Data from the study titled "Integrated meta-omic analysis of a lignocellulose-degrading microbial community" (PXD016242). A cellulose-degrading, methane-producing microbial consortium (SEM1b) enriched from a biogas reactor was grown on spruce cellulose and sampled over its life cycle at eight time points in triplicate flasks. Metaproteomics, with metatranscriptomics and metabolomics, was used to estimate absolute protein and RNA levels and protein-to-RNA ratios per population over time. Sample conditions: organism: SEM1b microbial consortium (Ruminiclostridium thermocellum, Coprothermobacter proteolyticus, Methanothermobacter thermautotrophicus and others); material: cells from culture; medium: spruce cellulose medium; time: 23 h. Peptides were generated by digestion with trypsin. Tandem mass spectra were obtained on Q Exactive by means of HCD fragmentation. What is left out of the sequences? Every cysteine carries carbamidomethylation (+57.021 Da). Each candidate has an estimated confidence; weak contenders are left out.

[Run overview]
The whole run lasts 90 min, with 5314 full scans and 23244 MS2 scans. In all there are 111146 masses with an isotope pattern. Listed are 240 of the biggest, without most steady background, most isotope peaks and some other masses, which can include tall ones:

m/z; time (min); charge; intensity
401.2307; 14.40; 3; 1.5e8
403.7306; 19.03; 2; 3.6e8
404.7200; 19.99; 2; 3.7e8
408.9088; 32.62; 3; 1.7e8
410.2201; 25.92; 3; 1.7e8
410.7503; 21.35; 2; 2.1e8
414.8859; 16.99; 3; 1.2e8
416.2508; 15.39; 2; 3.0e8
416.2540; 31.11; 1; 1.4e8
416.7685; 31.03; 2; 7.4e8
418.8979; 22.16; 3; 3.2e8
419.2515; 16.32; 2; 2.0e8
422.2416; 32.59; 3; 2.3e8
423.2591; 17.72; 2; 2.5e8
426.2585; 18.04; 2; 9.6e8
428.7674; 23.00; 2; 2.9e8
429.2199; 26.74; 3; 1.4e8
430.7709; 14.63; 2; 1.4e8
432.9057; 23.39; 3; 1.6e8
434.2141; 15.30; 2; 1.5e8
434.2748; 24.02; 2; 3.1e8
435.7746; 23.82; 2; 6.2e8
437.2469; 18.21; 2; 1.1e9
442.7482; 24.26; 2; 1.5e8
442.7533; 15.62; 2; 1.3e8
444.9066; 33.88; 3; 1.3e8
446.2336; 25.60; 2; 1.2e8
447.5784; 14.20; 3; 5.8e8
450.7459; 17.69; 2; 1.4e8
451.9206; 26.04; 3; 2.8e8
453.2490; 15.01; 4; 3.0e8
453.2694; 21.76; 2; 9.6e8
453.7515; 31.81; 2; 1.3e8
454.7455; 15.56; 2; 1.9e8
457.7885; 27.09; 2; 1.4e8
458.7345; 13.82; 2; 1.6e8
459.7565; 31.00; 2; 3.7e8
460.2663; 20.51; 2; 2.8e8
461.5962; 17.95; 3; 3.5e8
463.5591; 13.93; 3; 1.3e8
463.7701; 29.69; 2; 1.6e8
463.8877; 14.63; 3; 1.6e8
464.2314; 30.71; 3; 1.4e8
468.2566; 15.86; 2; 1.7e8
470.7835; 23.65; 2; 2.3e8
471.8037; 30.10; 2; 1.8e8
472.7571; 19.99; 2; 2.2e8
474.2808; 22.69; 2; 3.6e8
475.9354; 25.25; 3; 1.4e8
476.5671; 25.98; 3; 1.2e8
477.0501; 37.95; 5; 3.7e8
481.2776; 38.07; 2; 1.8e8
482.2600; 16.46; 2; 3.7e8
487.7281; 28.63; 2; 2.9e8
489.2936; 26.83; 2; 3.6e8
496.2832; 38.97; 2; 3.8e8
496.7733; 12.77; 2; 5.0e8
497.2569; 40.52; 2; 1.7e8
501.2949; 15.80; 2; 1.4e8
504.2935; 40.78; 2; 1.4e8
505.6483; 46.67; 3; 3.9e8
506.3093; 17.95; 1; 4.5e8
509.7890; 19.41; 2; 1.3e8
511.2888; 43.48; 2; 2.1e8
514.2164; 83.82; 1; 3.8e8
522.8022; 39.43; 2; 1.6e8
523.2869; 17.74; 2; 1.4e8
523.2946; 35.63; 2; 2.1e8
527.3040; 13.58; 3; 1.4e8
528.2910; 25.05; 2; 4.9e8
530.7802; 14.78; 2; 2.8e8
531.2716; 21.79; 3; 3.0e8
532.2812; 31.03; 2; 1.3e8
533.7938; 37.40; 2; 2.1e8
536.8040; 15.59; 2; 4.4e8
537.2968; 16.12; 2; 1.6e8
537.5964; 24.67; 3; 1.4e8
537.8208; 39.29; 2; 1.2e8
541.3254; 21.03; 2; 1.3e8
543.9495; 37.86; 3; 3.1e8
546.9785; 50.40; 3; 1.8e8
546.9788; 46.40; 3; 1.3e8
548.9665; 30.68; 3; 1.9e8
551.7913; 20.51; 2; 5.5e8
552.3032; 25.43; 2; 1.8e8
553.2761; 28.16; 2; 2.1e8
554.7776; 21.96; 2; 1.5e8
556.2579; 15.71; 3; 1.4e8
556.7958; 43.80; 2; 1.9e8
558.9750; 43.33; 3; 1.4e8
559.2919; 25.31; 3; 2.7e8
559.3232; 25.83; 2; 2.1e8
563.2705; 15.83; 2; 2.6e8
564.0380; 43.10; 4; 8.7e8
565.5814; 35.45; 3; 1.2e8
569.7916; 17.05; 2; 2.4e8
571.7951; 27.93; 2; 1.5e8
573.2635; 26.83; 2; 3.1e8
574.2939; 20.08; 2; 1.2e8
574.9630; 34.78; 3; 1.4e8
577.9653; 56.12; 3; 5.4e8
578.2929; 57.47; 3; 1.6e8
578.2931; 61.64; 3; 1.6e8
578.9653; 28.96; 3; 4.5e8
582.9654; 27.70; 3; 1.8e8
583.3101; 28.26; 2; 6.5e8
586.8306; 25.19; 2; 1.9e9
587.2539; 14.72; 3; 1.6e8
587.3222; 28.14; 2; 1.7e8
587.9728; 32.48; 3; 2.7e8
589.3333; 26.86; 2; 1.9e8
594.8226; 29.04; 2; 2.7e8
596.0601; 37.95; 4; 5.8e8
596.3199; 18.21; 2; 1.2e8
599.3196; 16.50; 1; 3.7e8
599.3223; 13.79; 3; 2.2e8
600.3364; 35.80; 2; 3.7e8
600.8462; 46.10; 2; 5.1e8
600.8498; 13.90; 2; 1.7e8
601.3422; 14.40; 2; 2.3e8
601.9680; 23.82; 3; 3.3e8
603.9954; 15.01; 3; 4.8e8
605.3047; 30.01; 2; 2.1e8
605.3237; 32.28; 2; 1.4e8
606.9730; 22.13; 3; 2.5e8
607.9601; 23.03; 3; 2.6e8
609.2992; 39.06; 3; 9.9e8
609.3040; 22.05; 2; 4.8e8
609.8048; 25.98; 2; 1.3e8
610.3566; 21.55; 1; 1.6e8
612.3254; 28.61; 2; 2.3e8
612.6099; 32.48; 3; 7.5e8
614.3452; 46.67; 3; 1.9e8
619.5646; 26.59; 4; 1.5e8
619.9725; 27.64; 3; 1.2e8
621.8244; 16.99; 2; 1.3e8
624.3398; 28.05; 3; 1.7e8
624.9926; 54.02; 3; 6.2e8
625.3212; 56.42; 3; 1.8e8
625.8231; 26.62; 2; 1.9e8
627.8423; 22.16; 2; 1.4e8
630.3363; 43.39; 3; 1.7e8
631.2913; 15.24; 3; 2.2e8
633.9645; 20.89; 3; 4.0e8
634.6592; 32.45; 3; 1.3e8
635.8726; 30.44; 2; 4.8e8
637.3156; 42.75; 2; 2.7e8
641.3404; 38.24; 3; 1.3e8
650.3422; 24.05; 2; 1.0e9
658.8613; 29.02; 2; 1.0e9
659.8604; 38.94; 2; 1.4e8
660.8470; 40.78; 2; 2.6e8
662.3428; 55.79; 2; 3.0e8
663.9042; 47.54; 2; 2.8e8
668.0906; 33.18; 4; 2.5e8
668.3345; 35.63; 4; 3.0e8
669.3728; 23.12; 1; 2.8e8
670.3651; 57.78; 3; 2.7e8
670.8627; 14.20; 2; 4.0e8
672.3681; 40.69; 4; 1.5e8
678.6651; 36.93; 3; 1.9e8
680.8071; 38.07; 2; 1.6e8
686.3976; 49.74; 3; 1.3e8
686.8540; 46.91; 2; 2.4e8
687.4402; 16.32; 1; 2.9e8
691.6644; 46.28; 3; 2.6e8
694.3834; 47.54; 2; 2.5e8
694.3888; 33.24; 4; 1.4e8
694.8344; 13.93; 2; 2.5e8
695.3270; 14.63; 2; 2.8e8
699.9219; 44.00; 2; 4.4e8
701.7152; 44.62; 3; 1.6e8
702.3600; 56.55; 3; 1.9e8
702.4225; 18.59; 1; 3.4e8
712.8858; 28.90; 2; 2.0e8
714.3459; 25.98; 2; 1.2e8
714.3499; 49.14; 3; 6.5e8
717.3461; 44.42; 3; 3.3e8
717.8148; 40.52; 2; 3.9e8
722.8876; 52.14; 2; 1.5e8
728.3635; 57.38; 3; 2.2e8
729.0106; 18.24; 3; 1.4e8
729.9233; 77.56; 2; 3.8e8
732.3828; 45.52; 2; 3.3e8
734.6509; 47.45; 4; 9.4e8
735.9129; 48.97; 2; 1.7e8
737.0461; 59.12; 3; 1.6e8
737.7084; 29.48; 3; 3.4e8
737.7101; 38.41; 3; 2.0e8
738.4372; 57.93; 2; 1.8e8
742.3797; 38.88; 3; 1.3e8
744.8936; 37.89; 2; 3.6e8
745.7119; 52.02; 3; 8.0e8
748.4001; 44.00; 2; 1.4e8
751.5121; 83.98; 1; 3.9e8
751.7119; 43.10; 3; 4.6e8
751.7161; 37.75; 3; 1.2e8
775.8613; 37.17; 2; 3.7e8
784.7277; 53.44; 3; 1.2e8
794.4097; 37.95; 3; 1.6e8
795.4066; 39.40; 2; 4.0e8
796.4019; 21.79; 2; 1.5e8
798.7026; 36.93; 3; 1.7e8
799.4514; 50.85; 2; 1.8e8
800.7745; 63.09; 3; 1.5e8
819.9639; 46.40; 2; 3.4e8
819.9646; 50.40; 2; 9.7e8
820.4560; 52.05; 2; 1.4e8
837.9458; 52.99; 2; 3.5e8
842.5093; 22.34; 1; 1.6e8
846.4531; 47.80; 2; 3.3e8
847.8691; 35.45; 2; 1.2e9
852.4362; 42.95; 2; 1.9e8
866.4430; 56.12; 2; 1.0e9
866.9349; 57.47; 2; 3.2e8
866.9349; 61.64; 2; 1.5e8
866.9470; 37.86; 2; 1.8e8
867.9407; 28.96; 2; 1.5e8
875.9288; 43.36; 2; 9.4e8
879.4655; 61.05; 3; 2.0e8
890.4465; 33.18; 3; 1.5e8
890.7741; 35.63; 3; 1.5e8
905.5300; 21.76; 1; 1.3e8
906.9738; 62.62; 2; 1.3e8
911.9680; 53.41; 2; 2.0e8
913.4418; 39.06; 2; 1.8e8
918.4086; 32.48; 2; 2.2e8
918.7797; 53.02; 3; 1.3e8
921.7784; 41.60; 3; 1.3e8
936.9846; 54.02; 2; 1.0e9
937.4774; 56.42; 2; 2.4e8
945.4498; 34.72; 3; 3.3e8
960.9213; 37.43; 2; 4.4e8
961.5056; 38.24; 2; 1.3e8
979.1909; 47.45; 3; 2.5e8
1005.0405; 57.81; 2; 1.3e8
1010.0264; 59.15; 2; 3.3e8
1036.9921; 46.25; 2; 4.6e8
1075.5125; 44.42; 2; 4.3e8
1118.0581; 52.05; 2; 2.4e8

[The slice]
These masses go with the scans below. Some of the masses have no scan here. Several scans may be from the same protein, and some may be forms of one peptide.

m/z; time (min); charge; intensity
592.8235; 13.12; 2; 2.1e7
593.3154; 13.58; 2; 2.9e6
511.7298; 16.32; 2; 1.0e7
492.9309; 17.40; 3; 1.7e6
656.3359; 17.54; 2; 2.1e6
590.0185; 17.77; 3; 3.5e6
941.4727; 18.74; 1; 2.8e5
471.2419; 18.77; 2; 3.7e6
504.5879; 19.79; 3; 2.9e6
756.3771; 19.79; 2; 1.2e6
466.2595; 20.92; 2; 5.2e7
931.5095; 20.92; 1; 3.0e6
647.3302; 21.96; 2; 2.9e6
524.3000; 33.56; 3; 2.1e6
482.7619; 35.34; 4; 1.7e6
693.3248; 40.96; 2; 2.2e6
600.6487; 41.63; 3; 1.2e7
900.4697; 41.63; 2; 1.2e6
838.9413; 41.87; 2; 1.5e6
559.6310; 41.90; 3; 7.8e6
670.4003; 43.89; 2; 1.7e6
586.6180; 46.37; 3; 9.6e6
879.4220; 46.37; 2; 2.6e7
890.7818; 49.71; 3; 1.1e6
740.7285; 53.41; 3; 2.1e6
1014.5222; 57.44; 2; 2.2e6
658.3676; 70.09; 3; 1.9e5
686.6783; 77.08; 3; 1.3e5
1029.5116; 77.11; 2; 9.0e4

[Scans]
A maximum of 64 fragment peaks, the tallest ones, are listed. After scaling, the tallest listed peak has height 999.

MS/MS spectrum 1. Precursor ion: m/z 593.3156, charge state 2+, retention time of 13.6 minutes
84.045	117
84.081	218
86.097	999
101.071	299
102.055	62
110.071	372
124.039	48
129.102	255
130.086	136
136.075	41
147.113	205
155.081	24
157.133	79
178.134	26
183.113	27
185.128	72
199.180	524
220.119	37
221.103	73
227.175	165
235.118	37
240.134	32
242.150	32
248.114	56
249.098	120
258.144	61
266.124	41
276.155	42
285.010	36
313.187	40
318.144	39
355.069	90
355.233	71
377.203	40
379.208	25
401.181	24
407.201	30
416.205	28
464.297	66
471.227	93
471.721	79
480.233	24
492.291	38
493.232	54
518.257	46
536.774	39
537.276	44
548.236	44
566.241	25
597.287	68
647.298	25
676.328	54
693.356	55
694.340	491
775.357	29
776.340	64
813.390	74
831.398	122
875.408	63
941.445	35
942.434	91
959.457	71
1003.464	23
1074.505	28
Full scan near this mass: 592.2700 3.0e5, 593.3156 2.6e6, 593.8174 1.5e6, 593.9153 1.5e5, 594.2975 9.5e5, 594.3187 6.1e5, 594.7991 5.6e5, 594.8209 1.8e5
Assigned peaks: 84.045 is immonium Q-17, 84.081 is immonium K-17, 86.097 is immonium L/I, 101.071 is immonium Q, 110.071 is immonium H, 129.102 is y1-18, 130.086 is y1-17, 136.075 is immonium Y, 147.113 is y1, 155.081 is int. PG, 199.180 is a2, 227.175 is b2, 235.118 is int. HP, 242.150 is int. IQ, 258.144 is y2-18, 266.124 is int. QH, 276.155 is y2, 318.144 is int. PGY, 355.233 is b3, 377.203 is y3, 379.208 is int. IQH, 407.201 is y7-18^2+, 416.205 is y7^2+, 464.297 is a4, 471.227 is y8-18^2+, 471.721 is y8-17^2+, 480.233 is y8^2+, 492.291 is b4, 536.774 is y9^2+, 537.276 is y9^2+ M+1, 548.236 is int. PGYTQ[+0.9840], 597.287 is y5, 676.328 is y6-18, 694.340 is y6, 813.390 is y7-18, 831.398 is y7, 941.445 is y8-18, 942.434 is y8-17, 959.457 is y8
Rank 1: IIQHPGYTQ[+0.9840]K
Conf.: near certain
Other contenders: -
Protein: Lipoprotein (Cthe_1098, A3DEF1, Acetivibrio thermocellus)

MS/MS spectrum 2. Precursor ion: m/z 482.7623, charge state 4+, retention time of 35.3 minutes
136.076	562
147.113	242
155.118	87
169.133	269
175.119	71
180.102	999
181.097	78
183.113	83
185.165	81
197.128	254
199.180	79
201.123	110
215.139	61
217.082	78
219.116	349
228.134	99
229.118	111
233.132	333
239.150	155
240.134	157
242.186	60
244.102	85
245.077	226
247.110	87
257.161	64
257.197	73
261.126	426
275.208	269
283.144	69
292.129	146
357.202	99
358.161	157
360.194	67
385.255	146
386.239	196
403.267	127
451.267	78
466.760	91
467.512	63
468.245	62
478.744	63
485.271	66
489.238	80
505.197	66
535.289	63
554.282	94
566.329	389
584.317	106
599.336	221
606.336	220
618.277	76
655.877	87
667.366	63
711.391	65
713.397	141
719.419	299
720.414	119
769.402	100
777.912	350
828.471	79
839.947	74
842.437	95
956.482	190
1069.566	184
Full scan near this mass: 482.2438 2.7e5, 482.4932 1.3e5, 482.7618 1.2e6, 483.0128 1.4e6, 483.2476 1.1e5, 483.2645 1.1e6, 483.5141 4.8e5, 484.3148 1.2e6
Assigned peaks: 136.076 is immonium Y, 147.113 is y1, 197.128 is b2-64, 201.123 is int. ID-28, 217.082 is int. DE-28, 228.134 is int. LN, 229.118 is int. ID, 233.132 is a2, 242.186 is int. IK, 245.077 is int. DE, 257.161 is int. QK, 257.197 is y2-18, 261.126 is b2, 275.208 is y2, 292.129 is int. YQ, 357.202 is y5^2+, 358.161 is int. IDE, 385.255 is y3-18, 386.239 is y3-17, 403.267 is y3, 466.760 is p-64^4+, 478.744 is y7^2+, 485.271 is int. KLNE, 489.238 is b4, 505.197 is int. M[+15.9949]IDE, 535.289 is y8^2+, 554.282 is b5-64, 566.329 is y4, 599.336 is y9^2+, 618.277 is b5, 655.877 is y10^2+, 667.366 is b6-64, 711.391 is y11-18^2+, 713.397 is y5, 769.402 is y12-17^2+, 777.912 is y12^2+, 842.437 is y6, 956.482 is y7, 1069.566 is y8
Rank 1: LM[+15.9949]IDEIKLNEFYQKK
Conf.: near certain
Other contenders: -
Protein: Lipoprotein (Cthe_1098, A3DEF1, Acetivibrio thermocellus)

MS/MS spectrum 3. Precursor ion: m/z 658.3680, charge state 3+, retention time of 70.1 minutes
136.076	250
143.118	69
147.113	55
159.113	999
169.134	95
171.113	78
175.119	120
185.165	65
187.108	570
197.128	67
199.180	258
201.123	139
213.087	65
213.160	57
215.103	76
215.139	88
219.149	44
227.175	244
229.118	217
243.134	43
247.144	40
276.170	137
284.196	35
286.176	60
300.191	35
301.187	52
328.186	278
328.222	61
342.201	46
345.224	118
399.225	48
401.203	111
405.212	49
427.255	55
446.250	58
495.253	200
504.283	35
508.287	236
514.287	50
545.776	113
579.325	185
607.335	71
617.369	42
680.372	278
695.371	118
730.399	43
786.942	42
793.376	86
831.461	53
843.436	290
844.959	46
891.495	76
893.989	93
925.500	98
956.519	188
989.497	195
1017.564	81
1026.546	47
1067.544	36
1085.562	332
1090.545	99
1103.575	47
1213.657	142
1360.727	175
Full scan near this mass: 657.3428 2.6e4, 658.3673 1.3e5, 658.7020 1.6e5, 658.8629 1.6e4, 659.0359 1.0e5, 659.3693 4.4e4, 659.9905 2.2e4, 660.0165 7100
Assigned peaks: 136.076 is immonium Y, 143.118 is int. GL-28, 159.113 is a2, 171.113 is int. GL, 175.119 is y1, 185.165 is int. IV-28, 187.108 is b2, 201.123 is int. DI-28, 213.160 is int. IV, 215.103 is int. VD, 215.139 is int. EL-28, 219.149 is int. VF-28, 229.118 is int. DI, 243.134 is int. EL, 247.144 is int. VF, 276.170 is int. FK, 286.176 is b3, 328.186 is int. VDI, 345.224 is y3, 401.203 is b4, 405.212 is int. FKE, 427.255 is int. VVDI, 504.283 is int. VFKE, 508.287 is y4, 514.287 is b5, 579.325 is y5, 607.335 is y10^2+, 680.372 is y6, 730.399 is y12^2+, 786.942 is y13^2+, 843.436 is y7, 893.989 is y15^2+, 956.519 is y8, 1017.564 is b9, 1067.544 is y9-18, 1085.562 is y9, 1213.657 is y10, 1360.727 is y11
Rank 1: SVVDIVFKELYTAYGLR
Conf.: near certain
Other contenders: -
Protein: Glycogen debranching enzyme (Cthe_0115, A3DBM7, Acetivibrio thermocellus)
Another precursor seems to contribute: LITPVAM[+15.9949]EEGLK, 2+, precursor 658.86. Ions: 147.113 is y1, 227.175 is b2, 328.222 is b3, 793.376 is y7, 989.497 is y9, 1090.545 is y10

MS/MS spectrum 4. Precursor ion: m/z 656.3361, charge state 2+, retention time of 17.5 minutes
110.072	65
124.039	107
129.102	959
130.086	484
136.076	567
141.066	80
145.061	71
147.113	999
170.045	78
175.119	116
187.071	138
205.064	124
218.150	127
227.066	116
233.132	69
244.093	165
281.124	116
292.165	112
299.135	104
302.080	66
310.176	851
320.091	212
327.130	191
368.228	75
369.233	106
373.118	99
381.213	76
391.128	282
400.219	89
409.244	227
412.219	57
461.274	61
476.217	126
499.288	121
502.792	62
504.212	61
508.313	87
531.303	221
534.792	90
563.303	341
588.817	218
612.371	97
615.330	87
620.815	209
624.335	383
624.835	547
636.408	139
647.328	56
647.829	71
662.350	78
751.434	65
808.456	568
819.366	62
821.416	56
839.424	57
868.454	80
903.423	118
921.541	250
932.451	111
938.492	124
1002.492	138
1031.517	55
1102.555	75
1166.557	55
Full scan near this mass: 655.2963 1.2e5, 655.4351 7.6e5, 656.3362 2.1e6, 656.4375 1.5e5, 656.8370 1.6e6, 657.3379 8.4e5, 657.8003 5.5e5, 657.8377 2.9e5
Assigned peaks: 129.102 is y1-18, 130.086 is y1-17, 136.076 is immonium Y, 147.113 is y1, 170.045 is b2-17, 187.071 is b2, 205.064 is int. GM[+15.9949], 227.066 is b3-17, 244.093 is b3, 292.165 is y2-18, 310.176 is y2, 320.091 is int. N[+0.9840]GM[+15.9949], 327.130 is b4-64, 373.118 is b4-18, 391.128 is b4, 400.219 is int. GDKV, 409.244 is y3, 461.274 is y8^2+, 476.217 is a5, 502.792 is y9-64^2+, 504.212 is b5, 508.313 is y4, 531.303 is y10-64^2+, 534.792 is y9^2+, 563.303 is y10^2+, 588.817 is y11-64^2+, 620.815 is y11^2+, 624.335 is p-64^2+, 624.835 is p-64^2+ M+1, 636.408 is y5, 647.328 is p-18^2+, 647.829 is p-18^2+ M+1, 751.434 is y6, 808.456 is y7, 839.424 is b9-64, 903.423 is b9, 921.541 is y8, 938.492 is b10-64, 1002.492 is b10
Rank 1: AN[+0.9840]GM[+15.9949]IGDKVVYK
Conf.: near certain
Other contenders: -
Protein: Lipoprotein (Cthe_1098, A3DEF1, Acetivibrio thermocellus)

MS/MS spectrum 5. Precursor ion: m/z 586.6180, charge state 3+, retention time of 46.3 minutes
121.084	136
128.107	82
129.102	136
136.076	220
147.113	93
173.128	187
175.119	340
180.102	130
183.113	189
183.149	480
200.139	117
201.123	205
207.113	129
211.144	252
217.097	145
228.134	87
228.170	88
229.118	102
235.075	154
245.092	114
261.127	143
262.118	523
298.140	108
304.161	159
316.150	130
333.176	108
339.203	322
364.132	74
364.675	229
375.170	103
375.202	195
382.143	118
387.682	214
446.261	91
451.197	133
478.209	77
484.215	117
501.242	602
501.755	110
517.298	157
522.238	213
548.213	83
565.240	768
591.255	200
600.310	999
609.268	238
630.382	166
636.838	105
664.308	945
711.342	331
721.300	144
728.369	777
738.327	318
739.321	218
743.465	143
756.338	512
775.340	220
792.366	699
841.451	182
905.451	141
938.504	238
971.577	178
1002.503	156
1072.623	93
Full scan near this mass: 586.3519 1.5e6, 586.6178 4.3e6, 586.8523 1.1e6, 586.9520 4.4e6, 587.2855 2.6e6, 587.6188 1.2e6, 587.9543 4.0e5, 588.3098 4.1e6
Assigned peaks: 175.119 is y1, 183.149 is int. PL-28, 200.139 is int. NI-28, 211.144 is int. PL, 217.097 is y3-18^2+, 228.134 is int. NI, 235.075 is int. M[+15.9949]S, 245.092 is b2-17, 261.127 is int. IM[+15.9949], 262.118 is b2, 304.161 is y2, 339.203 is int. PLQ, 364.132 is int. M[+15.9949]SF-18, 375.170 is int. NIM[+15.9949], 375.202 is b3, 382.143 is int. M[+15.9949]SF, 387.682 is y6-18^2+, 451.197 is y3, 501.242 is y4-64, 501.755 is y8^2+, 522.238 is b4, 548.213 is y4-17, 565.240 is y4, 591.255 is b5-18, 600.310 is y5-64, 609.268 is b5, 664.308 is y5, 728.369 is y6-64, 738.327 is b6-18, 756.338 is b6, 775.340 is y6-17, 792.366 is y6, 841.451 is y7-64, 905.451 is y7, 938.504 is y8-64, 1002.503 is y8
Rank 1: FNIM[+15.9949]SFPLQVNM[+15.9949]ER
Conf.: near certain
Other contenders: -
Protein: Lipoprotein (Cthe_1098, A3DEF1, Acetivibrio thermocellus)
Another precursor seems to contribute: VTDLLIALGEK, 2+, precursor 586.35. Ions: 147.113 is y1, 201.123 is b2, 316.150 is b3, 333.176 is y3, 446.261 is y4, 517.298 is y5, 630.382 is y6, 743.465 is y7, 971.577 is y9, 1072.623 is y10

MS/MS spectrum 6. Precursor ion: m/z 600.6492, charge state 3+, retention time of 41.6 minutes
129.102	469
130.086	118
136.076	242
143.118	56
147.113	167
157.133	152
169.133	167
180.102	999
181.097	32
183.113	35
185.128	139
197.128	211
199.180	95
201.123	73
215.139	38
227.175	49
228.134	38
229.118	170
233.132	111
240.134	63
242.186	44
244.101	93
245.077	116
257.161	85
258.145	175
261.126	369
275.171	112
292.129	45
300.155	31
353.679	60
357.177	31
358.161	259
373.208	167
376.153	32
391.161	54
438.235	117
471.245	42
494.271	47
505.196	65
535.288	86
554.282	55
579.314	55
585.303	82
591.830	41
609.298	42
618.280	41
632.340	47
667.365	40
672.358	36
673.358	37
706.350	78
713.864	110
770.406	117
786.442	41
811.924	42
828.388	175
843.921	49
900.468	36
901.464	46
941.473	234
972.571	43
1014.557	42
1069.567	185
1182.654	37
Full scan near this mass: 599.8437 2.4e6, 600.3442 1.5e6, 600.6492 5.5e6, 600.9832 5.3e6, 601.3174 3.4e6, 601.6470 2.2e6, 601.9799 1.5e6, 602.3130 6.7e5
Against scan 2, this peptide measures about 128.09 Da lighter. Recurring here: that scan's b2, b5 and y1. Moved by the same mass: that scan's y3 to 275.171 (y2 here), y4 to 438.235 (y3 here), y5 to 585.303 (y4 here), y7 to 828.388 (y6 here), y8 to 941.473 (y7 here).
Assigned peaks: 129.102 is y1-18, 130.086 is y1-17, 136.076 is immonium Y, 147.113 is y1, 197.128 is b2-64, 233.132 is a2, 257.161 is y2-18, 258.145 is y2-17, 261.126 is b2, 275.171 is y2, 357.177 is int. LNE, 358.161 is int. IDE, 376.153 is int. M[+15.9949]ID, 391.161 is int. NEF, 438.235 is y3, 471.245 is y7^2+, 505.196 is int. M[+15.9949]IDE, 535.288 is y8^2+, 554.282 is b5-64, 579.314 is p-64^3+, 585.303 is y4, 591.830 is y9^2+, 618.280 is b5, 667.365 is b6-64, 713.864 is y11^2+, 770.406 is y12^2+, 811.924 is y13-64^2+, 828.388 is y6, 843.921 is y13^2+, 900.468 is p^2+, 941.473 is y7, 1069.567 is y8, 1182.654 is y9
Rank 1: LM[+15.9949]IDEIKLNEFYQK
Conf.: near certain
Other contenders: -
Protein: Lipoprotein (Cthe_1098, A3DEF1, Acetivibrio thermocellus)

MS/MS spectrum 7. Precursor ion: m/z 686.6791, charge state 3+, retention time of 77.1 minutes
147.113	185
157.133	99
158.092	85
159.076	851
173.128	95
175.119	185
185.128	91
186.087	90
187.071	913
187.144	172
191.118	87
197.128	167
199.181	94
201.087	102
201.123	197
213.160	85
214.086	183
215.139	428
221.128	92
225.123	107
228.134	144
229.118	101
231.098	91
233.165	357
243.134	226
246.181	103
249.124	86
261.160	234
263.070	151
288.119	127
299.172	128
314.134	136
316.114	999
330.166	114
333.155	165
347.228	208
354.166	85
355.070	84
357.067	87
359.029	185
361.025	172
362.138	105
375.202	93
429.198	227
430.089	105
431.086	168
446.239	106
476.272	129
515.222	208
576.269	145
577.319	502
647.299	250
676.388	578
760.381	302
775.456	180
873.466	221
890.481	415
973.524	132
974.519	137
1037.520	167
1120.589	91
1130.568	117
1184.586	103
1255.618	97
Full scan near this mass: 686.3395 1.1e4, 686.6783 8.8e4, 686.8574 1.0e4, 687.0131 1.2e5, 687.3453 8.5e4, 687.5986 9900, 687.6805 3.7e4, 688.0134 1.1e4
Assigned peaks: 147.113 is y1, 158.092 is int. NA-28, 159.076 is a2, 173.128 is int. VT-28, 186.087 is int. NA, 187.071 is b2, 201.087 is int. AE, 201.123 is int. VT, 215.139 is int. EL-28, 225.123 is int. EL-18, 228.134 is int. LN, 231.098 is int. TE, 233.165 is int. LF-28, 243.134 is int. EL, 246.181 is y2, 261.160 is int. LF, 263.070 is int. M[+15.9949]D, 288.119 is a3, 299.172 is int. LNA, 316.114 is b3, 330.166 is int. VTE, 333.155 is int. NAF, 347.228 is y3, 362.138 is int. M[+15.9949]DV, 375.202 is int. FLN, 429.198 is b4, 446.239 is int. FLNA, 476.272 is y4, 576.269 is b5, 577.319 is y5, 676.388 is y6, 775.456 is y7, 890.481 is y8, 973.524 is y9-64, 974.519 is y9-64 M+1, 1037.520 is y9, 1120.589 is y10-64, 1184.586 is y10, 1255.618 is y11
Rank 1: DAELFLNAFM[+15.9949]DVVTETVK
Conf.: near certain
Other contenders: -
Protein: DNA-binding protein HU (hup, B5Y7J1, Coprothermobacter proteolyticus)

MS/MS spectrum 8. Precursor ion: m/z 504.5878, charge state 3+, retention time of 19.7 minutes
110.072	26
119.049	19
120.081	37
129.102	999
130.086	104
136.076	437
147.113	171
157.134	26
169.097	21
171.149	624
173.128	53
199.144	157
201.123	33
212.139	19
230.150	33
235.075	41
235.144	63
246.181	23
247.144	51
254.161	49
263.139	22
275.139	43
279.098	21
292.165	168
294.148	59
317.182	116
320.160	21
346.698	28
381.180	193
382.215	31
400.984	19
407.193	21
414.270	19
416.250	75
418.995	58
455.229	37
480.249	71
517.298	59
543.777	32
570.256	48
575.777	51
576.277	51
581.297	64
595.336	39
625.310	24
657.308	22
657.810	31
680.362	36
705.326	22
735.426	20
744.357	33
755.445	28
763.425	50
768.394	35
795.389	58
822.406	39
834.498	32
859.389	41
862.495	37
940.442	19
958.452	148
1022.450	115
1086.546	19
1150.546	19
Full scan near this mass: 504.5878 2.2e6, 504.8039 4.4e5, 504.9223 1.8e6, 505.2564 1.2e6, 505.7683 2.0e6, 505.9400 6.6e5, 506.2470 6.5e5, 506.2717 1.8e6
Assigned peaks: 129.102 is y1-18, 130.086 is y1-17, 136.076 is immonium Y, 147.113 is y1, 171.149 is a2, 173.128 is int. TV-28, 199.144 is b2, 201.123 is int. TV, 230.150 is y2-64, 235.075 is int. SM[+15.9949], 235.144 is int. VY-28, 263.139 is int. VY, 279.098 is int. YD, 292.165 is int. YK, 294.148 is y2, 317.182 is y3-64, 381.180 is y3, 407.193 is int. KYD, 416.250 is y4-64, 455.229 is int. YKY, 480.249 is y4, 517.298 is y5-64, 543.777 is y9-64^2+, 570.256 is int. YKYD, 575.777 is y9^2+, 576.277 is y9^2+ M+1, 581.297 is y5, 625.310 is y10-64^2+, 657.308 is y10^2+, 657.810 is y10^2+ M+1, 680.362 is y6-64, 744.357 is y6, 768.394 is b6, 795.389 is y7-64, 859.389 is y7, 958.452 is y8-64, 1022.450 is y8, 1086.546 is y9-64, 1150.546 is y9
Rank 1: VVYKYDYTVSM[+15.9949]K
Conf.: near certain
Other contenders: -
Protein: Lipoprotein (Cthe_1098, A3DEF1, Acetivibrio thermocellus)

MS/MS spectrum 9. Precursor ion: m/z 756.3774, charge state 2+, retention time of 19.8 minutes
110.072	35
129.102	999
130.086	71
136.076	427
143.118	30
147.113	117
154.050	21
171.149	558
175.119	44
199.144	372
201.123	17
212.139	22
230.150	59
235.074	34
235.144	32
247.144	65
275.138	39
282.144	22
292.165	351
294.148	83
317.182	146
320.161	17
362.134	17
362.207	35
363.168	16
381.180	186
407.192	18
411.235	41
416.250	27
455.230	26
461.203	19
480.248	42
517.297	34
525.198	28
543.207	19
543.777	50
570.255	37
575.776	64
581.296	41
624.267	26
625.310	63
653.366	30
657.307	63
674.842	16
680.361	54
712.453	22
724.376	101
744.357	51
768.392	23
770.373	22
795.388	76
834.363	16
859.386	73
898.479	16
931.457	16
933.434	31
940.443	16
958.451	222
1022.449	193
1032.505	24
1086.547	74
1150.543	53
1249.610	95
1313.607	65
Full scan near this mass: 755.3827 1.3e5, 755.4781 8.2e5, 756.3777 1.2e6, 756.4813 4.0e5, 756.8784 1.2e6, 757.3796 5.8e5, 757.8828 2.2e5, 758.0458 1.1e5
Same neutral mass as scan 8, at another charge and at about the same time. Recurring here: scan 8's y4, y5, y6, y7, y8, y9, y9^2+ and y10^2+.
Assigned peaks: 129.102 is y1-18, 130.086 is y1-17, 136.076 is immonium Y, 147.113 is y1, 171.149 is a2, 199.144 is b2, 201.123 is int. TV, 230.150 is y2-64, 235.074 is int. SM[+15.9949], 292.165 is int. YK, 294.148 is y2, 317.182 is y3-64, 362.207 is b3, 363.168 is y3-18, 381.180 is y3, 407.192 is int. KYD, 416.250 is y4-64, 455.230 is int. YKY, 480.248 is y4, 517.297 is y5-64, 543.207 is int. YDYT, 543.777 is y9-64^2+, 570.255 is int. YKYD, 575.776 is y9^2+, 581.296 is y5, 625.310 is y10-64^2+, 653.366 is b5, 657.307 is y10^2+, 680.361 is y6-64, 724.376 is p-64^2+, 744.357 is y6, 768.392 is b6, 795.388 is y7-64, 859.386 is y7, 931.457 is b7, 958.451 is y8-64, 1022.449 is y8, 1032.505 is b8, 1086.547 is y9-64, 1150.543 is y9, 1249.610 is y10-64, 1313.607 is y10
Rank 1: VVYKYDYTVSM[+15.9949]K
Conf.: near certain
Other contenders: -
Protein: Lipoprotein (Cthe_1098, A3DEF1, Acetivibrio thermocellus)

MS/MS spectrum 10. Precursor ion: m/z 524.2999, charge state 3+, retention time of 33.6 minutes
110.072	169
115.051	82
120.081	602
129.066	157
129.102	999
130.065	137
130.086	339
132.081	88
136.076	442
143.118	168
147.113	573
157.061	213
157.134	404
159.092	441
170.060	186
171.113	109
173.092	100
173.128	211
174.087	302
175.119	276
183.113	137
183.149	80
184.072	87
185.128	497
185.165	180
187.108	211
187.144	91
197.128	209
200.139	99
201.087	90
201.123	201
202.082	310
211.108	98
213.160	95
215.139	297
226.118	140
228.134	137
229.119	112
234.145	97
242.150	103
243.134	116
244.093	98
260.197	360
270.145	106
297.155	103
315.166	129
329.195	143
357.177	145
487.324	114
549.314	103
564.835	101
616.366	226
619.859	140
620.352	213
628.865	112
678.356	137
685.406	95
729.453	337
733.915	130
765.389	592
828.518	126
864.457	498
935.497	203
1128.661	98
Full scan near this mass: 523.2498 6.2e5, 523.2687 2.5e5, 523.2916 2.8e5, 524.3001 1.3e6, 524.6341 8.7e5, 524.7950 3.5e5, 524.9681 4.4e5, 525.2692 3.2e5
Assigned peaks: 129.102 is y1-18, 130.086 is y1-17, 147.113 is y1, 174.087 is a2, 184.072 is b2-18, 187.144 is y3^2+, 202.082 is b2, 260.197 is y2, 297.155 is b3-18, 315.166 is b3, 357.177 is int. IEN, 487.324 is y4, 564.835 is y10^2+, 616.366 is y5, 619.859 is y11-18^2+, 620.352 is y11-17^2+, 628.865 is y11^2+, 685.406 is y12^2+, 729.453 is y6, 828.518 is y7, 1128.661 is y10
Rank 1: NSLQGDKVIENIIK
Conf.: near certain
Other contenders: -
Protein: 3-phosphoshikimate 1-carboxyvinyltransferase (aroA, L7VNN5, Thermoclostridium stercorarium)

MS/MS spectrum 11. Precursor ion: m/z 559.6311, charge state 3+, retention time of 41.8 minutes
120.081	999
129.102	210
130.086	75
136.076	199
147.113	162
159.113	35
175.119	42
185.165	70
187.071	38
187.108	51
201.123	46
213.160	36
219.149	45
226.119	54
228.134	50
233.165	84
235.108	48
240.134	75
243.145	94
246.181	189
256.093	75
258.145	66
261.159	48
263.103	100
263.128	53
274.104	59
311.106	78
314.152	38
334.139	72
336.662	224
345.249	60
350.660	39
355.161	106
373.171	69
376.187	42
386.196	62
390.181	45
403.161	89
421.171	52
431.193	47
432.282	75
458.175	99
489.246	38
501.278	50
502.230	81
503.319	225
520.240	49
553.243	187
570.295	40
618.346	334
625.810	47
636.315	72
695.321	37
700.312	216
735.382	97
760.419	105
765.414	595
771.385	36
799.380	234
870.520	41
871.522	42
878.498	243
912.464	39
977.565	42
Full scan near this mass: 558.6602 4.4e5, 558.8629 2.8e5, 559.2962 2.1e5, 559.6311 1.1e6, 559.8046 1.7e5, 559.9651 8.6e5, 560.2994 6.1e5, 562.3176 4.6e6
Assigned peaks: 120.081 is immonium F, 129.102 is y1-18, 130.086 is y1-17, 136.076 is immonium Y, 147.113 is y1, 159.113 is int. SV-28, 185.165 is int. VI-28, 187.071 is int. DA, 187.108 is int. SV, 213.160 is int. VI, 226.119 is b2-17, 233.165 is int. IF-28, 235.108 is int. FD-28, 240.134 is int. ASV-18, 243.145 is b2, 246.181 is y2, 256.093 is int. DAS-18, 258.145 is int. ASV, 261.159 is int. IF, 263.103 is int. FD, 274.104 is int. DAS, 311.106 is int. M[+15.9949]Y, 334.139 is int. FDA, 345.249 is y3, 350.660 is b5^2+, 373.171 is int. DASV, 376.187 is int. IFD, 390.181 is b3, 421.171 is int. FDAS, 432.282 is y4, 458.175 is int. M[+15.9949]YF, 489.246 is b4-64, 503.319 is y5, 553.243 is b4, 618.346 is y6, 636.315 is b5-64, 700.312 is b5, 735.382 is b6-64, 765.414 is y7, 771.385 is a6, 799.380 is b6, 878.498 is y8, 912.464 is b7, 977.565 is y9
Rank 1: NKM[+15.9949]YFVIFDASVVK
Conf.: near certain
Other contenders: -
Protein: Lipoprotein (Cthe_1098, A3DEF1, Acetivibrio thermocellus)

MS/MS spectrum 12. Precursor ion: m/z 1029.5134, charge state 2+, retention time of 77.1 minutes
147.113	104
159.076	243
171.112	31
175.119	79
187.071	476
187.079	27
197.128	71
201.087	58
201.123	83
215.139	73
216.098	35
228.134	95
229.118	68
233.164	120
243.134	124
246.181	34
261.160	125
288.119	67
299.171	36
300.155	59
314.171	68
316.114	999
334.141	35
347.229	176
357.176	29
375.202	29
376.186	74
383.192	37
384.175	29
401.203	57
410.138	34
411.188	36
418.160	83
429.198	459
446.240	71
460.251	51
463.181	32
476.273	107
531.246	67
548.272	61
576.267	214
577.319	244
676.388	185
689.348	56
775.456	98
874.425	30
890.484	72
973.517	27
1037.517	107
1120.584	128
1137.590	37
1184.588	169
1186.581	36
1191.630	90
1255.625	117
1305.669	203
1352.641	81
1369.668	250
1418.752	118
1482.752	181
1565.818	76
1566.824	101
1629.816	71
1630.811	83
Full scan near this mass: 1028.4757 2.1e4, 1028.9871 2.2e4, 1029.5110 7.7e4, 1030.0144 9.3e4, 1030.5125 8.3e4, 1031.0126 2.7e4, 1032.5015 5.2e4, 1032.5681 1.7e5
The same neutral mass as scan 7, at another charge and at about the same time. The peaks in common include scan 7's y4, y5, y6, y7, y8, y9, y10 and y11.
Assigned peaks: 147.113 is y1, 159.076 is a2, 187.071 is b2, 201.087 is int. AE, 201.123 is int. VT, 215.139 is int. EL-28, 228.134 is int. LN, 233.164 is int. LF-28, 243.134 is int. EL, 246.181 is y2, 261.160 is int. LF, 288.119 is a3, 299.171 is int. LNA, 314.171 is int. AEL, 316.114 is b3, 347.229 is y3, 375.202 is int. FLN, 401.203 is a4, 410.138 is int. FM[+15.9949]D, 411.188 is b4-18, 429.198 is b4, 446.240 is int. FLNA, 476.273 is y4, 548.272 is a5, 576.267 is b5, 577.319 is y5, 676.388 is y6, 689.348 is b6, 775.456 is y7, 874.425 is b8, 890.484 is y8, 973.517 is y9-64, 1037.517 is y9, 1120.584 is y10-64, 1184.588 is y10, 1191.630 is y11-64, 1255.625 is y11, 1305.669 is y12-64, 1352.641 is y12-17, 1369.668 is y12, 1418.752 is y13-64, 1482.752 is y13, 1565.818 is y14-64, 1566.824 is y14-64 M+1, 1629.816 is y14, 1630.811 is y14 M+1
Rank 1: DAELFLNAFM[+15.9949]DVVTETVK
Conf.: near certain
Other contenders: -
Protein: DNA-binding protein HU (hup, B5Y7J1, Coprothermobacter proteolyticus)

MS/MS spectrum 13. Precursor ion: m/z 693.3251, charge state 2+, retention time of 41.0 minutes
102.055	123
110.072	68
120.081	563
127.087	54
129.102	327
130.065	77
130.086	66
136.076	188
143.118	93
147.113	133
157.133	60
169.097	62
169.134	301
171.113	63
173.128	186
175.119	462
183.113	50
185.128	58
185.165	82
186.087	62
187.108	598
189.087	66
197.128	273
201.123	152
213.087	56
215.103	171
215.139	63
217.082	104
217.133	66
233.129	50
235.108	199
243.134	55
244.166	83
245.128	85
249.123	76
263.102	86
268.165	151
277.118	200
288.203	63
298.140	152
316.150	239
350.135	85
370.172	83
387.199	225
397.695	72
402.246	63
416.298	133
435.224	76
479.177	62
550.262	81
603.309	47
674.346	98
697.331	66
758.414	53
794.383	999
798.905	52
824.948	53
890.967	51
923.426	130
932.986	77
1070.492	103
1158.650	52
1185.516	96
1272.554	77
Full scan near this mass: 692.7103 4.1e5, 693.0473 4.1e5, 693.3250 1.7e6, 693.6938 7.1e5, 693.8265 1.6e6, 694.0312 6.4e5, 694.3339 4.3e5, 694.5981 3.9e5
Assigned peaks: 102.055 is immonium E, 120.081 is immonium F, 136.076 is immonium Y, 173.128 is a2, 175.119 is y1, 183.113 is b2-18, 201.123 is b2, 213.087 is int. PD, 217.133 is int. PF-28, 235.108 is int. DF-28, 245.128 is int. PF, 249.123 is int. FE-28, 263.102 is int. DF, 277.118 is int. FE, 298.140 is b3-18, 316.150 is b3, 350.135 is int. SDF, 370.172 is y3-17, 387.199 is y3, 397.695 is y6^2+, 479.177 is int. SDFE, 550.262 is y4, 697.331 is y5, 794.383 is y6, 923.426 is y7, 1070.492 is y8, 1185.516 is y9, 1272.554 is y10
Rank 1: LSDFEPFYPDR
Conf.: near certain
Other contenders: -
Protein: Signal recognition particle protein (ffh, L7VRK9, Thermoclostridium stercorarium)

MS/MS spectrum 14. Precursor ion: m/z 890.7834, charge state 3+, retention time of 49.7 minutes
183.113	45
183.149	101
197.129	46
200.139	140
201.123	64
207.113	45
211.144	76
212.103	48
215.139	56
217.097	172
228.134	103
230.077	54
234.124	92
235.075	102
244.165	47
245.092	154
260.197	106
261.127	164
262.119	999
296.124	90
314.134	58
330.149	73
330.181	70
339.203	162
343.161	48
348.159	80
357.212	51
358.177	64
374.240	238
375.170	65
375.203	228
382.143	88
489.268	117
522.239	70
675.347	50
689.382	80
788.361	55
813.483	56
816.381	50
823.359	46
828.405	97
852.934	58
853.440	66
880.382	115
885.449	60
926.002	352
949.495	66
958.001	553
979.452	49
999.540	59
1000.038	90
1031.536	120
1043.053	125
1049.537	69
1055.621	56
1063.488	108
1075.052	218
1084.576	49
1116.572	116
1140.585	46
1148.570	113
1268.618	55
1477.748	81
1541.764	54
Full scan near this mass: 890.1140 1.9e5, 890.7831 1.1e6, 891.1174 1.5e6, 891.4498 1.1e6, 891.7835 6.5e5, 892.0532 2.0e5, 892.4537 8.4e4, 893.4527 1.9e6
Against scan 5, this peptide measures about 912.50 Da heavier. Recurring here: that scan's b2, b3 and b4. Shifted by that mass, divided by the ion's charge: scan 5's y8^2+ to 958.001 (y16^2+ here).
Assigned peaks: 183.113 is int. SI-18, 183.149 is int. PL-28, 200.139 is int. NI-28, 201.123 is int. SI, 211.144 is int. PL, 228.134 is int. NI, 230.077 is int. DN, 234.124 is a2, 235.075 is int. M[+15.9949]S, 245.092 is b2-17, 260.197 is y2, 261.127 is int. IM[+15.9949], 262.119 is b2, 330.149 is int. IM[+15.9949]S-18, 339.203 is int. PLQ, 343.161 is int. IDN, 348.159 is int. IM[+15.9949]S, 357.212 is y3-17, 358.177 is b3-17, 374.240 is y3, 375.170 is int. NIM[+15.9949], 375.203 is b3, 382.143 is int. M[+15.9949]SF, 489.268 is y4, 522.239 is b4, 689.382 is y6, 852.934 is y14^2+, 853.440 is y14^2+ M+1, 926.002 is y16-64^2+, 949.495 is y16-17^2+, 958.001 is y16^2+, 999.540 is y17-64^2+, 1000.038 is y17-64^2+ M+1, 1031.536 is y17^2+, 1043.053 is y18-64^2+, 1075.052 is y18^2+, 1116.572 is y19-64^2+, 1148.570 is y19^2+
Rank 1: FNIM[+15.9949]SFPLQVNM[+15.9949]ERIESIDNIK
Conf.: near certain
Other contenders: -
Protein: Lipoprotein (Cthe_1098, A3DEF1, Acetivibrio thermocellus)

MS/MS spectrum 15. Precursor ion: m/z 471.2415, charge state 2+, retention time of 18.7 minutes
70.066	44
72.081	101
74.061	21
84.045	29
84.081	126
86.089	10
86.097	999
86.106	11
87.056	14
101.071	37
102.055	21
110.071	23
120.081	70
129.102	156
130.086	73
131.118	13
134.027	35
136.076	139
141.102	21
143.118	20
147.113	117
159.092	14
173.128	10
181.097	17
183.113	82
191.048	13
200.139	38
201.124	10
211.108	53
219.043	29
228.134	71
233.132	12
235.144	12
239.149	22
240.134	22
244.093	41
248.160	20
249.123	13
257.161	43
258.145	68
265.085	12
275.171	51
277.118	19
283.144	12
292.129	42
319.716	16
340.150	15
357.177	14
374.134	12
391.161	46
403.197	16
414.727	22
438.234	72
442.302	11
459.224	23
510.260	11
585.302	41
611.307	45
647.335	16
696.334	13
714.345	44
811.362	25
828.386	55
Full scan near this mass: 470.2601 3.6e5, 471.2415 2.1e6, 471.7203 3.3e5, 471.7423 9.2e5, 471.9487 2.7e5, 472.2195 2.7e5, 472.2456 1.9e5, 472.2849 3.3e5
Compared with scan 6, the neutral mass is about 858.46 Da lighter. Shared peaks include scan 6's y1, y2, y3, y4 and y6.
Assigned peaks: 84.045 is immonium E-18, 84.081 is immonium K-17, 86.097 is immonium L/I, 87.056 is immonium N, 101.071 is immonium Q, 102.055 is immonium E, 120.081 is immonium F, 129.102 is y1-18, 130.086 is y1-17, 136.076 is immonium Y, 147.113 is y1, 200.139 is a2, 211.108 is b2-17, 228.134 is b2, 244.093 is int. NE, 249.123 is int. EF-28, 257.161 is y2-18, 258.145 is y2-17, 275.171 is y2, 277.118 is int. EF, 292.129 is int. YQ, 340.150 is b3-17, 357.177 is b3, 391.161 is int. NEF, 438.234 is y3, 585.302 is y4, 696.334 is y5-18, 714.345 is y5, 811.362 is y6-17, 828.386 is y6
Rank 1: LNEFYQK
Conf.: near certain
Other contenders: -
Protein: Lipoprotein (Cthe_1098, A3DEF1, Acetivibrio thermocellus)

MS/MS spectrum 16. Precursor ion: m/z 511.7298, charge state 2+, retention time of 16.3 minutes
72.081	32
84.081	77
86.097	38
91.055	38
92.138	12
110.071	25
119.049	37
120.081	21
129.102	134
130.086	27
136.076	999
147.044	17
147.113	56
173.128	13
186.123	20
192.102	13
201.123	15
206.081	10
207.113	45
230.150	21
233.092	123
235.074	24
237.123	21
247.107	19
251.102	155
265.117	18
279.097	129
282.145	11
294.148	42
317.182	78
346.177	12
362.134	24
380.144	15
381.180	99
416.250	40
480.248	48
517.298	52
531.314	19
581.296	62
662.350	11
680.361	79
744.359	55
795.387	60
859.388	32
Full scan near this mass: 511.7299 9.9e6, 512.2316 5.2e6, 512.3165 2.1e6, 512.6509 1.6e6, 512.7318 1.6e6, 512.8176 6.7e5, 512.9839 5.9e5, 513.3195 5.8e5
Compared with scan 9, this peptide measures about 489.30 Da lighter. Recurring here: that scan's y1, y2, y3, y4, y5, y6 and y7. Shifted by that mass: scan 9's b6 to 279.097 (b2 here).
Assigned peaks: 72.081 is immonium V, 84.081 is immonium K-17, 129.102 is y1-18, 130.086 is y1-17, 136.076 is immonium Y, 147.113 is y1, 173.128 is int. TV-28, 201.123 is int. TV, 230.150 is y2-64, 235.074 is int. SM[+15.9949], 237.123 is int. YT-28, 247.107 is int. YT-18, 251.102 is a2, 265.117 is int. YT, 279.097 is b2, 282.145 is y5-18^2+, 294.148 is y2, 317.182 is y3-64, 362.134 is int. DYT-18, 380.144 is int. DYT, 381.180 is y3, 416.250 is y4-64, 480.248 is y4, 517.298 is y5-64, 581.296 is y5, 680.361 is y6-64, 744.359 is y6, 795.387 is y7-64, 859.388 is y7
Rank 1: YDYTVSM[+15.9949]K
Conf.: near certain
Other contenders: -
Protein: Lipoprotein (Cthe_1098, A3DEF1, Acetivibrio thermocellus)

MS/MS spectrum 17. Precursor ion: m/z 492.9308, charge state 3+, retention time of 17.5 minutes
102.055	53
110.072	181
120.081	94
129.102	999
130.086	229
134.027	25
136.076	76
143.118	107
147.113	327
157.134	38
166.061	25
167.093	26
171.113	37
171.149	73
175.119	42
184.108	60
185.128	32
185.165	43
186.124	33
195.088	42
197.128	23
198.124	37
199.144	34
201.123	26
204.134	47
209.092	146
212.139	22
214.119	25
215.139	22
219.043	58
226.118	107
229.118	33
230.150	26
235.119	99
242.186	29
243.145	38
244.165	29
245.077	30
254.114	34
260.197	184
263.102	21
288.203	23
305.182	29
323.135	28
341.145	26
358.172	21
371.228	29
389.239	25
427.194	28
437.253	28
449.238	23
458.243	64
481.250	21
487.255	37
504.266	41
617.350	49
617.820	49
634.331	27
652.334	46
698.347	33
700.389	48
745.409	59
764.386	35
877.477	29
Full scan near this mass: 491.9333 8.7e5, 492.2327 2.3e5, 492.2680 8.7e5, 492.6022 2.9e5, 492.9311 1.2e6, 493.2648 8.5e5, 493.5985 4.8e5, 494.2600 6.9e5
Assigned peaks: 102.055 is immonium E, 129.102 is y1-18, 130.086 is y1-17, 147.113 is y1, 226.118 is b2-17, 242.186 is y2-18, 243.145 is b2, 260.197 is y2, 341.145 is b3-17, 358.172 is b3, 371.228 is y3-18, 389.239 is y3, 504.266 is y4, 617.350 is y5, 617.820 is y10^2+, 700.389 is y6-64, 764.386 is y6, 877.477 is y7
Rank 1: NKDNKLM[+15.9949]IDEIK
Conf.: near certain
Other contenders: -
Protein: Lipoprotein (Cthe_1098, A3DEF1, Acetivibrio thermocellus)

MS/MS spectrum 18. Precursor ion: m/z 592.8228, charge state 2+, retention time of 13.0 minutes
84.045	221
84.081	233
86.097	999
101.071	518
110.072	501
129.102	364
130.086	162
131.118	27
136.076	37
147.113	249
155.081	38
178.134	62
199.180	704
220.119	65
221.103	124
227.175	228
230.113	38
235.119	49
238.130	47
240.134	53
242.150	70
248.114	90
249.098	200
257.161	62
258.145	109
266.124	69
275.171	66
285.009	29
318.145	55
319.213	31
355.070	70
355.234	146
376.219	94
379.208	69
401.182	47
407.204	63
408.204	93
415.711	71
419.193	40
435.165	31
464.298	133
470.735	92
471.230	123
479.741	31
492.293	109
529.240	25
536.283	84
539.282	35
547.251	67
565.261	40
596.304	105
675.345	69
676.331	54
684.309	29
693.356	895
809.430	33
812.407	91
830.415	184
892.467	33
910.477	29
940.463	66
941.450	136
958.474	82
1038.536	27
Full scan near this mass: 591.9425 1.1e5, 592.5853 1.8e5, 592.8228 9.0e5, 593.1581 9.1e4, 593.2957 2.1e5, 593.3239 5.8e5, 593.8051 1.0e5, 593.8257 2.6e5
Relative to scan 1, the neutral mass is about 0.99 Da lighter. Shared peaks include that scan's b2, b3, b4 and y1. Moved by the same mass: that scan's y2 to 275.171, y3 to 376.219, y5 to 596.304, y6 to 693.356, y7 to 830.415.
Assigned peaks: 84.045 is immonium Q-17, 84.081 is immonium K-17, 86.097 is immonium L/I, 101.071 is immonium Q, 110.072 is immonium H, 129.102 is y1-18, 130.086 is y1-17, 136.076 is immonium Y, 147.113 is y1, 155.081 is int. PG, 199.180 is a2, 227.175 is b2, 230.113 is int. TQ, 235.119 is int. HP, 238.130 is int. QH-28, 242.150 is int. IQ, 257.161 is y2-18, 258.145 is y2-17, 266.124 is int. QH, 275.171 is y2, 318.145 is int. PGY, 355.234 is b3, 376.219 is y3, 379.208 is int. IQH, 415.711 is y7^2+, 419.193 is int. PGYT, 464.298 is a4, 470.735 is y8-18^2+, 471.230 is y8-17^2+, 479.741 is y8^2+, 492.293 is b4, 536.283 is y9^2+, 539.282 is y4, 547.251 is int. PGYTQ, 596.304 is y5, 675.345 is y6-18, 676.331 is y6-17, 693.356 is y6, 809.430 is b7, 812.407 is y7-18, 830.415 is y7, 892.467 is b8-18, 910.477 is b8, 940.463 is y8-18, 941.450 is y8-17, 958.474 is y8, 1038.536 is b9
Rank 1: IIQHPGYTQK
Conf.: very likely
Other contenders: -
Protein: Lipoprotein (Cthe_1098, A3DEF1, Acetivibrio thermocellus)

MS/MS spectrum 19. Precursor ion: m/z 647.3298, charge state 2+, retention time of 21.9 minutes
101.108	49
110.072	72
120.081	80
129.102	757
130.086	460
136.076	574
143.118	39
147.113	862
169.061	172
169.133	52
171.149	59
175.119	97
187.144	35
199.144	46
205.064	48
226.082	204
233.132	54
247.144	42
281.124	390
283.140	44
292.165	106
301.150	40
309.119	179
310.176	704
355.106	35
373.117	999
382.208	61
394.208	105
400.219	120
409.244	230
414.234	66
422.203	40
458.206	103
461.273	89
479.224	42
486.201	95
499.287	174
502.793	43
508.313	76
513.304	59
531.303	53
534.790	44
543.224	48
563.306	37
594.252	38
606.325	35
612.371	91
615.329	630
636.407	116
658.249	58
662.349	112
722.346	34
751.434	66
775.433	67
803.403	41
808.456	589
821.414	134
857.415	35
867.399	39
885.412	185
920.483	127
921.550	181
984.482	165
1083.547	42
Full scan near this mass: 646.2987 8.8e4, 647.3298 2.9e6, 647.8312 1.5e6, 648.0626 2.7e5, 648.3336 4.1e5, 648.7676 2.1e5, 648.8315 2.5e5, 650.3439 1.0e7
Compared with scan 4, the neutral mass is about 18.01 Da lighter. Recurring here: that scan's y3, y4, y5, y6, y7, y8^2+, y9^2+ and y10^2+. Moved by the same mass: scan 4's b2 to 169.061, b3 to 226.082, b4 to 373.117, b5 to 486.201, b9 to 885.412.
Assigned peaks: 101.108 is immonium K, 129.102 is y1-18, 130.086 is y1-17, 136.076 is immonium Y, 147.113 is y1, 169.061 is b2, 171.149 is int. VV-28, 199.144 is int. VV, 205.064 is int. GM[+15.9949], 226.082 is b3, 292.165 is y2-18, 301.150 is int. GDK, 309.119 is b4-64, 310.176 is y2, 355.106 is b4-18, 373.117 is b4, 400.219 is int. GDKV, 409.244 is y3, 414.234 is int. IGDK, 422.203 is b5-64, 458.206 is a5, 461.273 is y8^2+, 479.224 is b6-64, 486.201 is b5, 502.793 is y9-64^2+, 508.313 is y4, 531.303 is y10-64^2+, 534.790 is y9^2+, 543.224 is b6, 563.306 is y10^2+, 594.252 is b7-64, 615.329 is p-64^2+, 636.407 is y5, 658.249 is b7, 722.346 is b8-64, 751.434 is y6, 808.456 is y7, 821.414 is b9-64, 857.415 is a9, 867.399 is b9-18, 885.412 is b9, 920.483 is b10-64, 984.482 is b10, 1083.547 is b11-64
Rank 1: AN[-17.0265]GM[+15.9949]IGDKVVYK
Conf.: likely
Other contenders: -
Protein: Lipoprotein (Cthe_1098, A3DEF1, Acetivibrio thermocellus), if the peptide is right

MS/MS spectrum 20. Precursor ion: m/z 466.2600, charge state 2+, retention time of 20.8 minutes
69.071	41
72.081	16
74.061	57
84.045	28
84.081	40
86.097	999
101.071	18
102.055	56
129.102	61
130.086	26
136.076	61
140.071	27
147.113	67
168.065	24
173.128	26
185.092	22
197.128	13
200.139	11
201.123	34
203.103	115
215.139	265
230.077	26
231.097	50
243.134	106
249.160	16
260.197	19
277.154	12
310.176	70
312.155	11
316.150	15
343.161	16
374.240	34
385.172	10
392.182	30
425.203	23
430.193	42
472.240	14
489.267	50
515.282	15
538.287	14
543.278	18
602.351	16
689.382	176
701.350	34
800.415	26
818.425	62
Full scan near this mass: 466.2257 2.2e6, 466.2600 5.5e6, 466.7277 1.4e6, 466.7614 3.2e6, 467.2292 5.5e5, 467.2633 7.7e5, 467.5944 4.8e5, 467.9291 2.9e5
Relative to scan 14, this peptide measures about 1738.82 Da lighter. The peaks in common include scan 14's y2, y3, y4 and y6.
Assigned peaks: 84.045 is immonium E-18, 84.081 is immonium K-17, 86.097 is immonium L/I, 102.055 is immonium E, 129.102 is y1-18, 130.086 is y1-17, 147.113 is y1, 173.128 is int. SI-28, 201.123 is int. SI, 215.139 is a2, 230.077 is int. DN, 243.134 is b2, 260.197 is y2, 312.155 is b3-18, 316.150 is int. SID, 343.161 is int. IDN, 374.240 is y3, 430.193 is int. SIDN, 472.240 is y4-17, 489.267 is y4, 602.351 is y5, 689.382 is y6, 800.415 is y7-18, 818.425 is y7
Rank 1: IESIDNIK
Conf.: near certain
Other contenders: -
Protein: Lipoprotein (Cthe_1098, A3DEF1, Acetivibrio thermocellus)

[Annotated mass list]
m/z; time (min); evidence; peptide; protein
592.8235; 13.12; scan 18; IIQHPGYTQK; Lipoprotein (A3DEF1)
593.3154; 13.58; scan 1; IIQHPGYTQ[+0.9840]K; Lipoprotein (A3DEF1)
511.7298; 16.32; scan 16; YDYTVSM[+15.9949]K; Lipoprotein (A3DEF1)
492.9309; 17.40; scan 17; NKDNKLM[+15.9949]IDEIK; Lipoprotein (A3DEF1)
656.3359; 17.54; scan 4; AN[+0.9840]GM[+15.9949]IGDKVVYK; Lipoprotein (A3DEF1)
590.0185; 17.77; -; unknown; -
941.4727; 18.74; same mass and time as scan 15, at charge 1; LNEFYQK; Lipoprotein (A3DEF1)
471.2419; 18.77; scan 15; LNEFYQK; Lipoprotein (A3DEF1)
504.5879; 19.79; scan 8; VVYKYDYTVSM[+15.9949]K; Lipoprotein (A3DEF1)
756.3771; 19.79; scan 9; VVYKYDYTVSM[+15.9949]K; Lipoprotein (A3DEF1)
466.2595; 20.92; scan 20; IESIDNIK; Lipoprotein (A3DEF1)
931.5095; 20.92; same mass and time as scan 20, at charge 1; IESIDNIK; Lipoprotein (A3DEF1)
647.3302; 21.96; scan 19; AN[-17.0265]GM[+15.9949]IGDKVVYK (uncertain); Lipoprotein (A3DEF1), if the peptide is right
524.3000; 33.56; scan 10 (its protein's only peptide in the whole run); NSLQGDKVIENIIK; aroA (rests on one peptide)
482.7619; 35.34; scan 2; LM[+15.9949]IDEIKLNEFYQKK; Lipoprotein (A3DEF1)
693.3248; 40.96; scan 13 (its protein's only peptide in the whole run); LSDFEPFYPDR; ffh (rests on one peptide)
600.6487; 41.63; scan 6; LM[+15.9949]IDEIKLNEFYQK; Lipoprotein (A3DEF1)
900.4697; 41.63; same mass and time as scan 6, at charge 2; LM[+15.9949]IDEIKLNEFYQK; Lipoprotein (A3DEF1)
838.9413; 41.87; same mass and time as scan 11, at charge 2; NKM[+15.9949]YFVIFDASVVK; Lipoprotein (A3DEF1)
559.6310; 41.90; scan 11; NKM[+15.9949]YFVIFDASVVK; Lipoprotein (A3DEF1)
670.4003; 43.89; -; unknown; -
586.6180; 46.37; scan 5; FNIM[+15.9949]SFPLQVNM[+15.9949]ER; Lipoprotein (A3DEF1)
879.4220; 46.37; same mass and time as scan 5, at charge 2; FNIM[+15.9949]SFPLQVNM[+15.9949]ER; Lipoprotein (A3DEF1)
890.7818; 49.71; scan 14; FNIM[+15.9949]SFPLQVNM[+15.9949]ERIESIDNIK; Lipoprotein (A3DEF1)
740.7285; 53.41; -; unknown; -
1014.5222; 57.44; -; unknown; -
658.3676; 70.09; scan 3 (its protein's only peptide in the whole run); SVVDIVFKELYTAYGLR; Glycogen debranching enzyme (A3DBM7) (rests on one peptide)
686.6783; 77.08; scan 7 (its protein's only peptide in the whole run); DAELFLNAFM[+15.9949]DVVTETVK; hup (rests on one peptide)
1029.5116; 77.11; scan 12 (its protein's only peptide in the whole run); DAELFLNAFM[+15.9949]DVVTETVK; hup (rests on one peptide)

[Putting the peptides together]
- Scans 1, 2, 4, 5, 6, 8, 9, 11, 14, 15, 16, 17, 18 and 20: 12 peptides of Lipoprotein (Cthe_1098, A3DEF1, Acetivibrio thermocellus). These scans cover residues 320-405 of its 429 residues. Scan 19 may belong here too.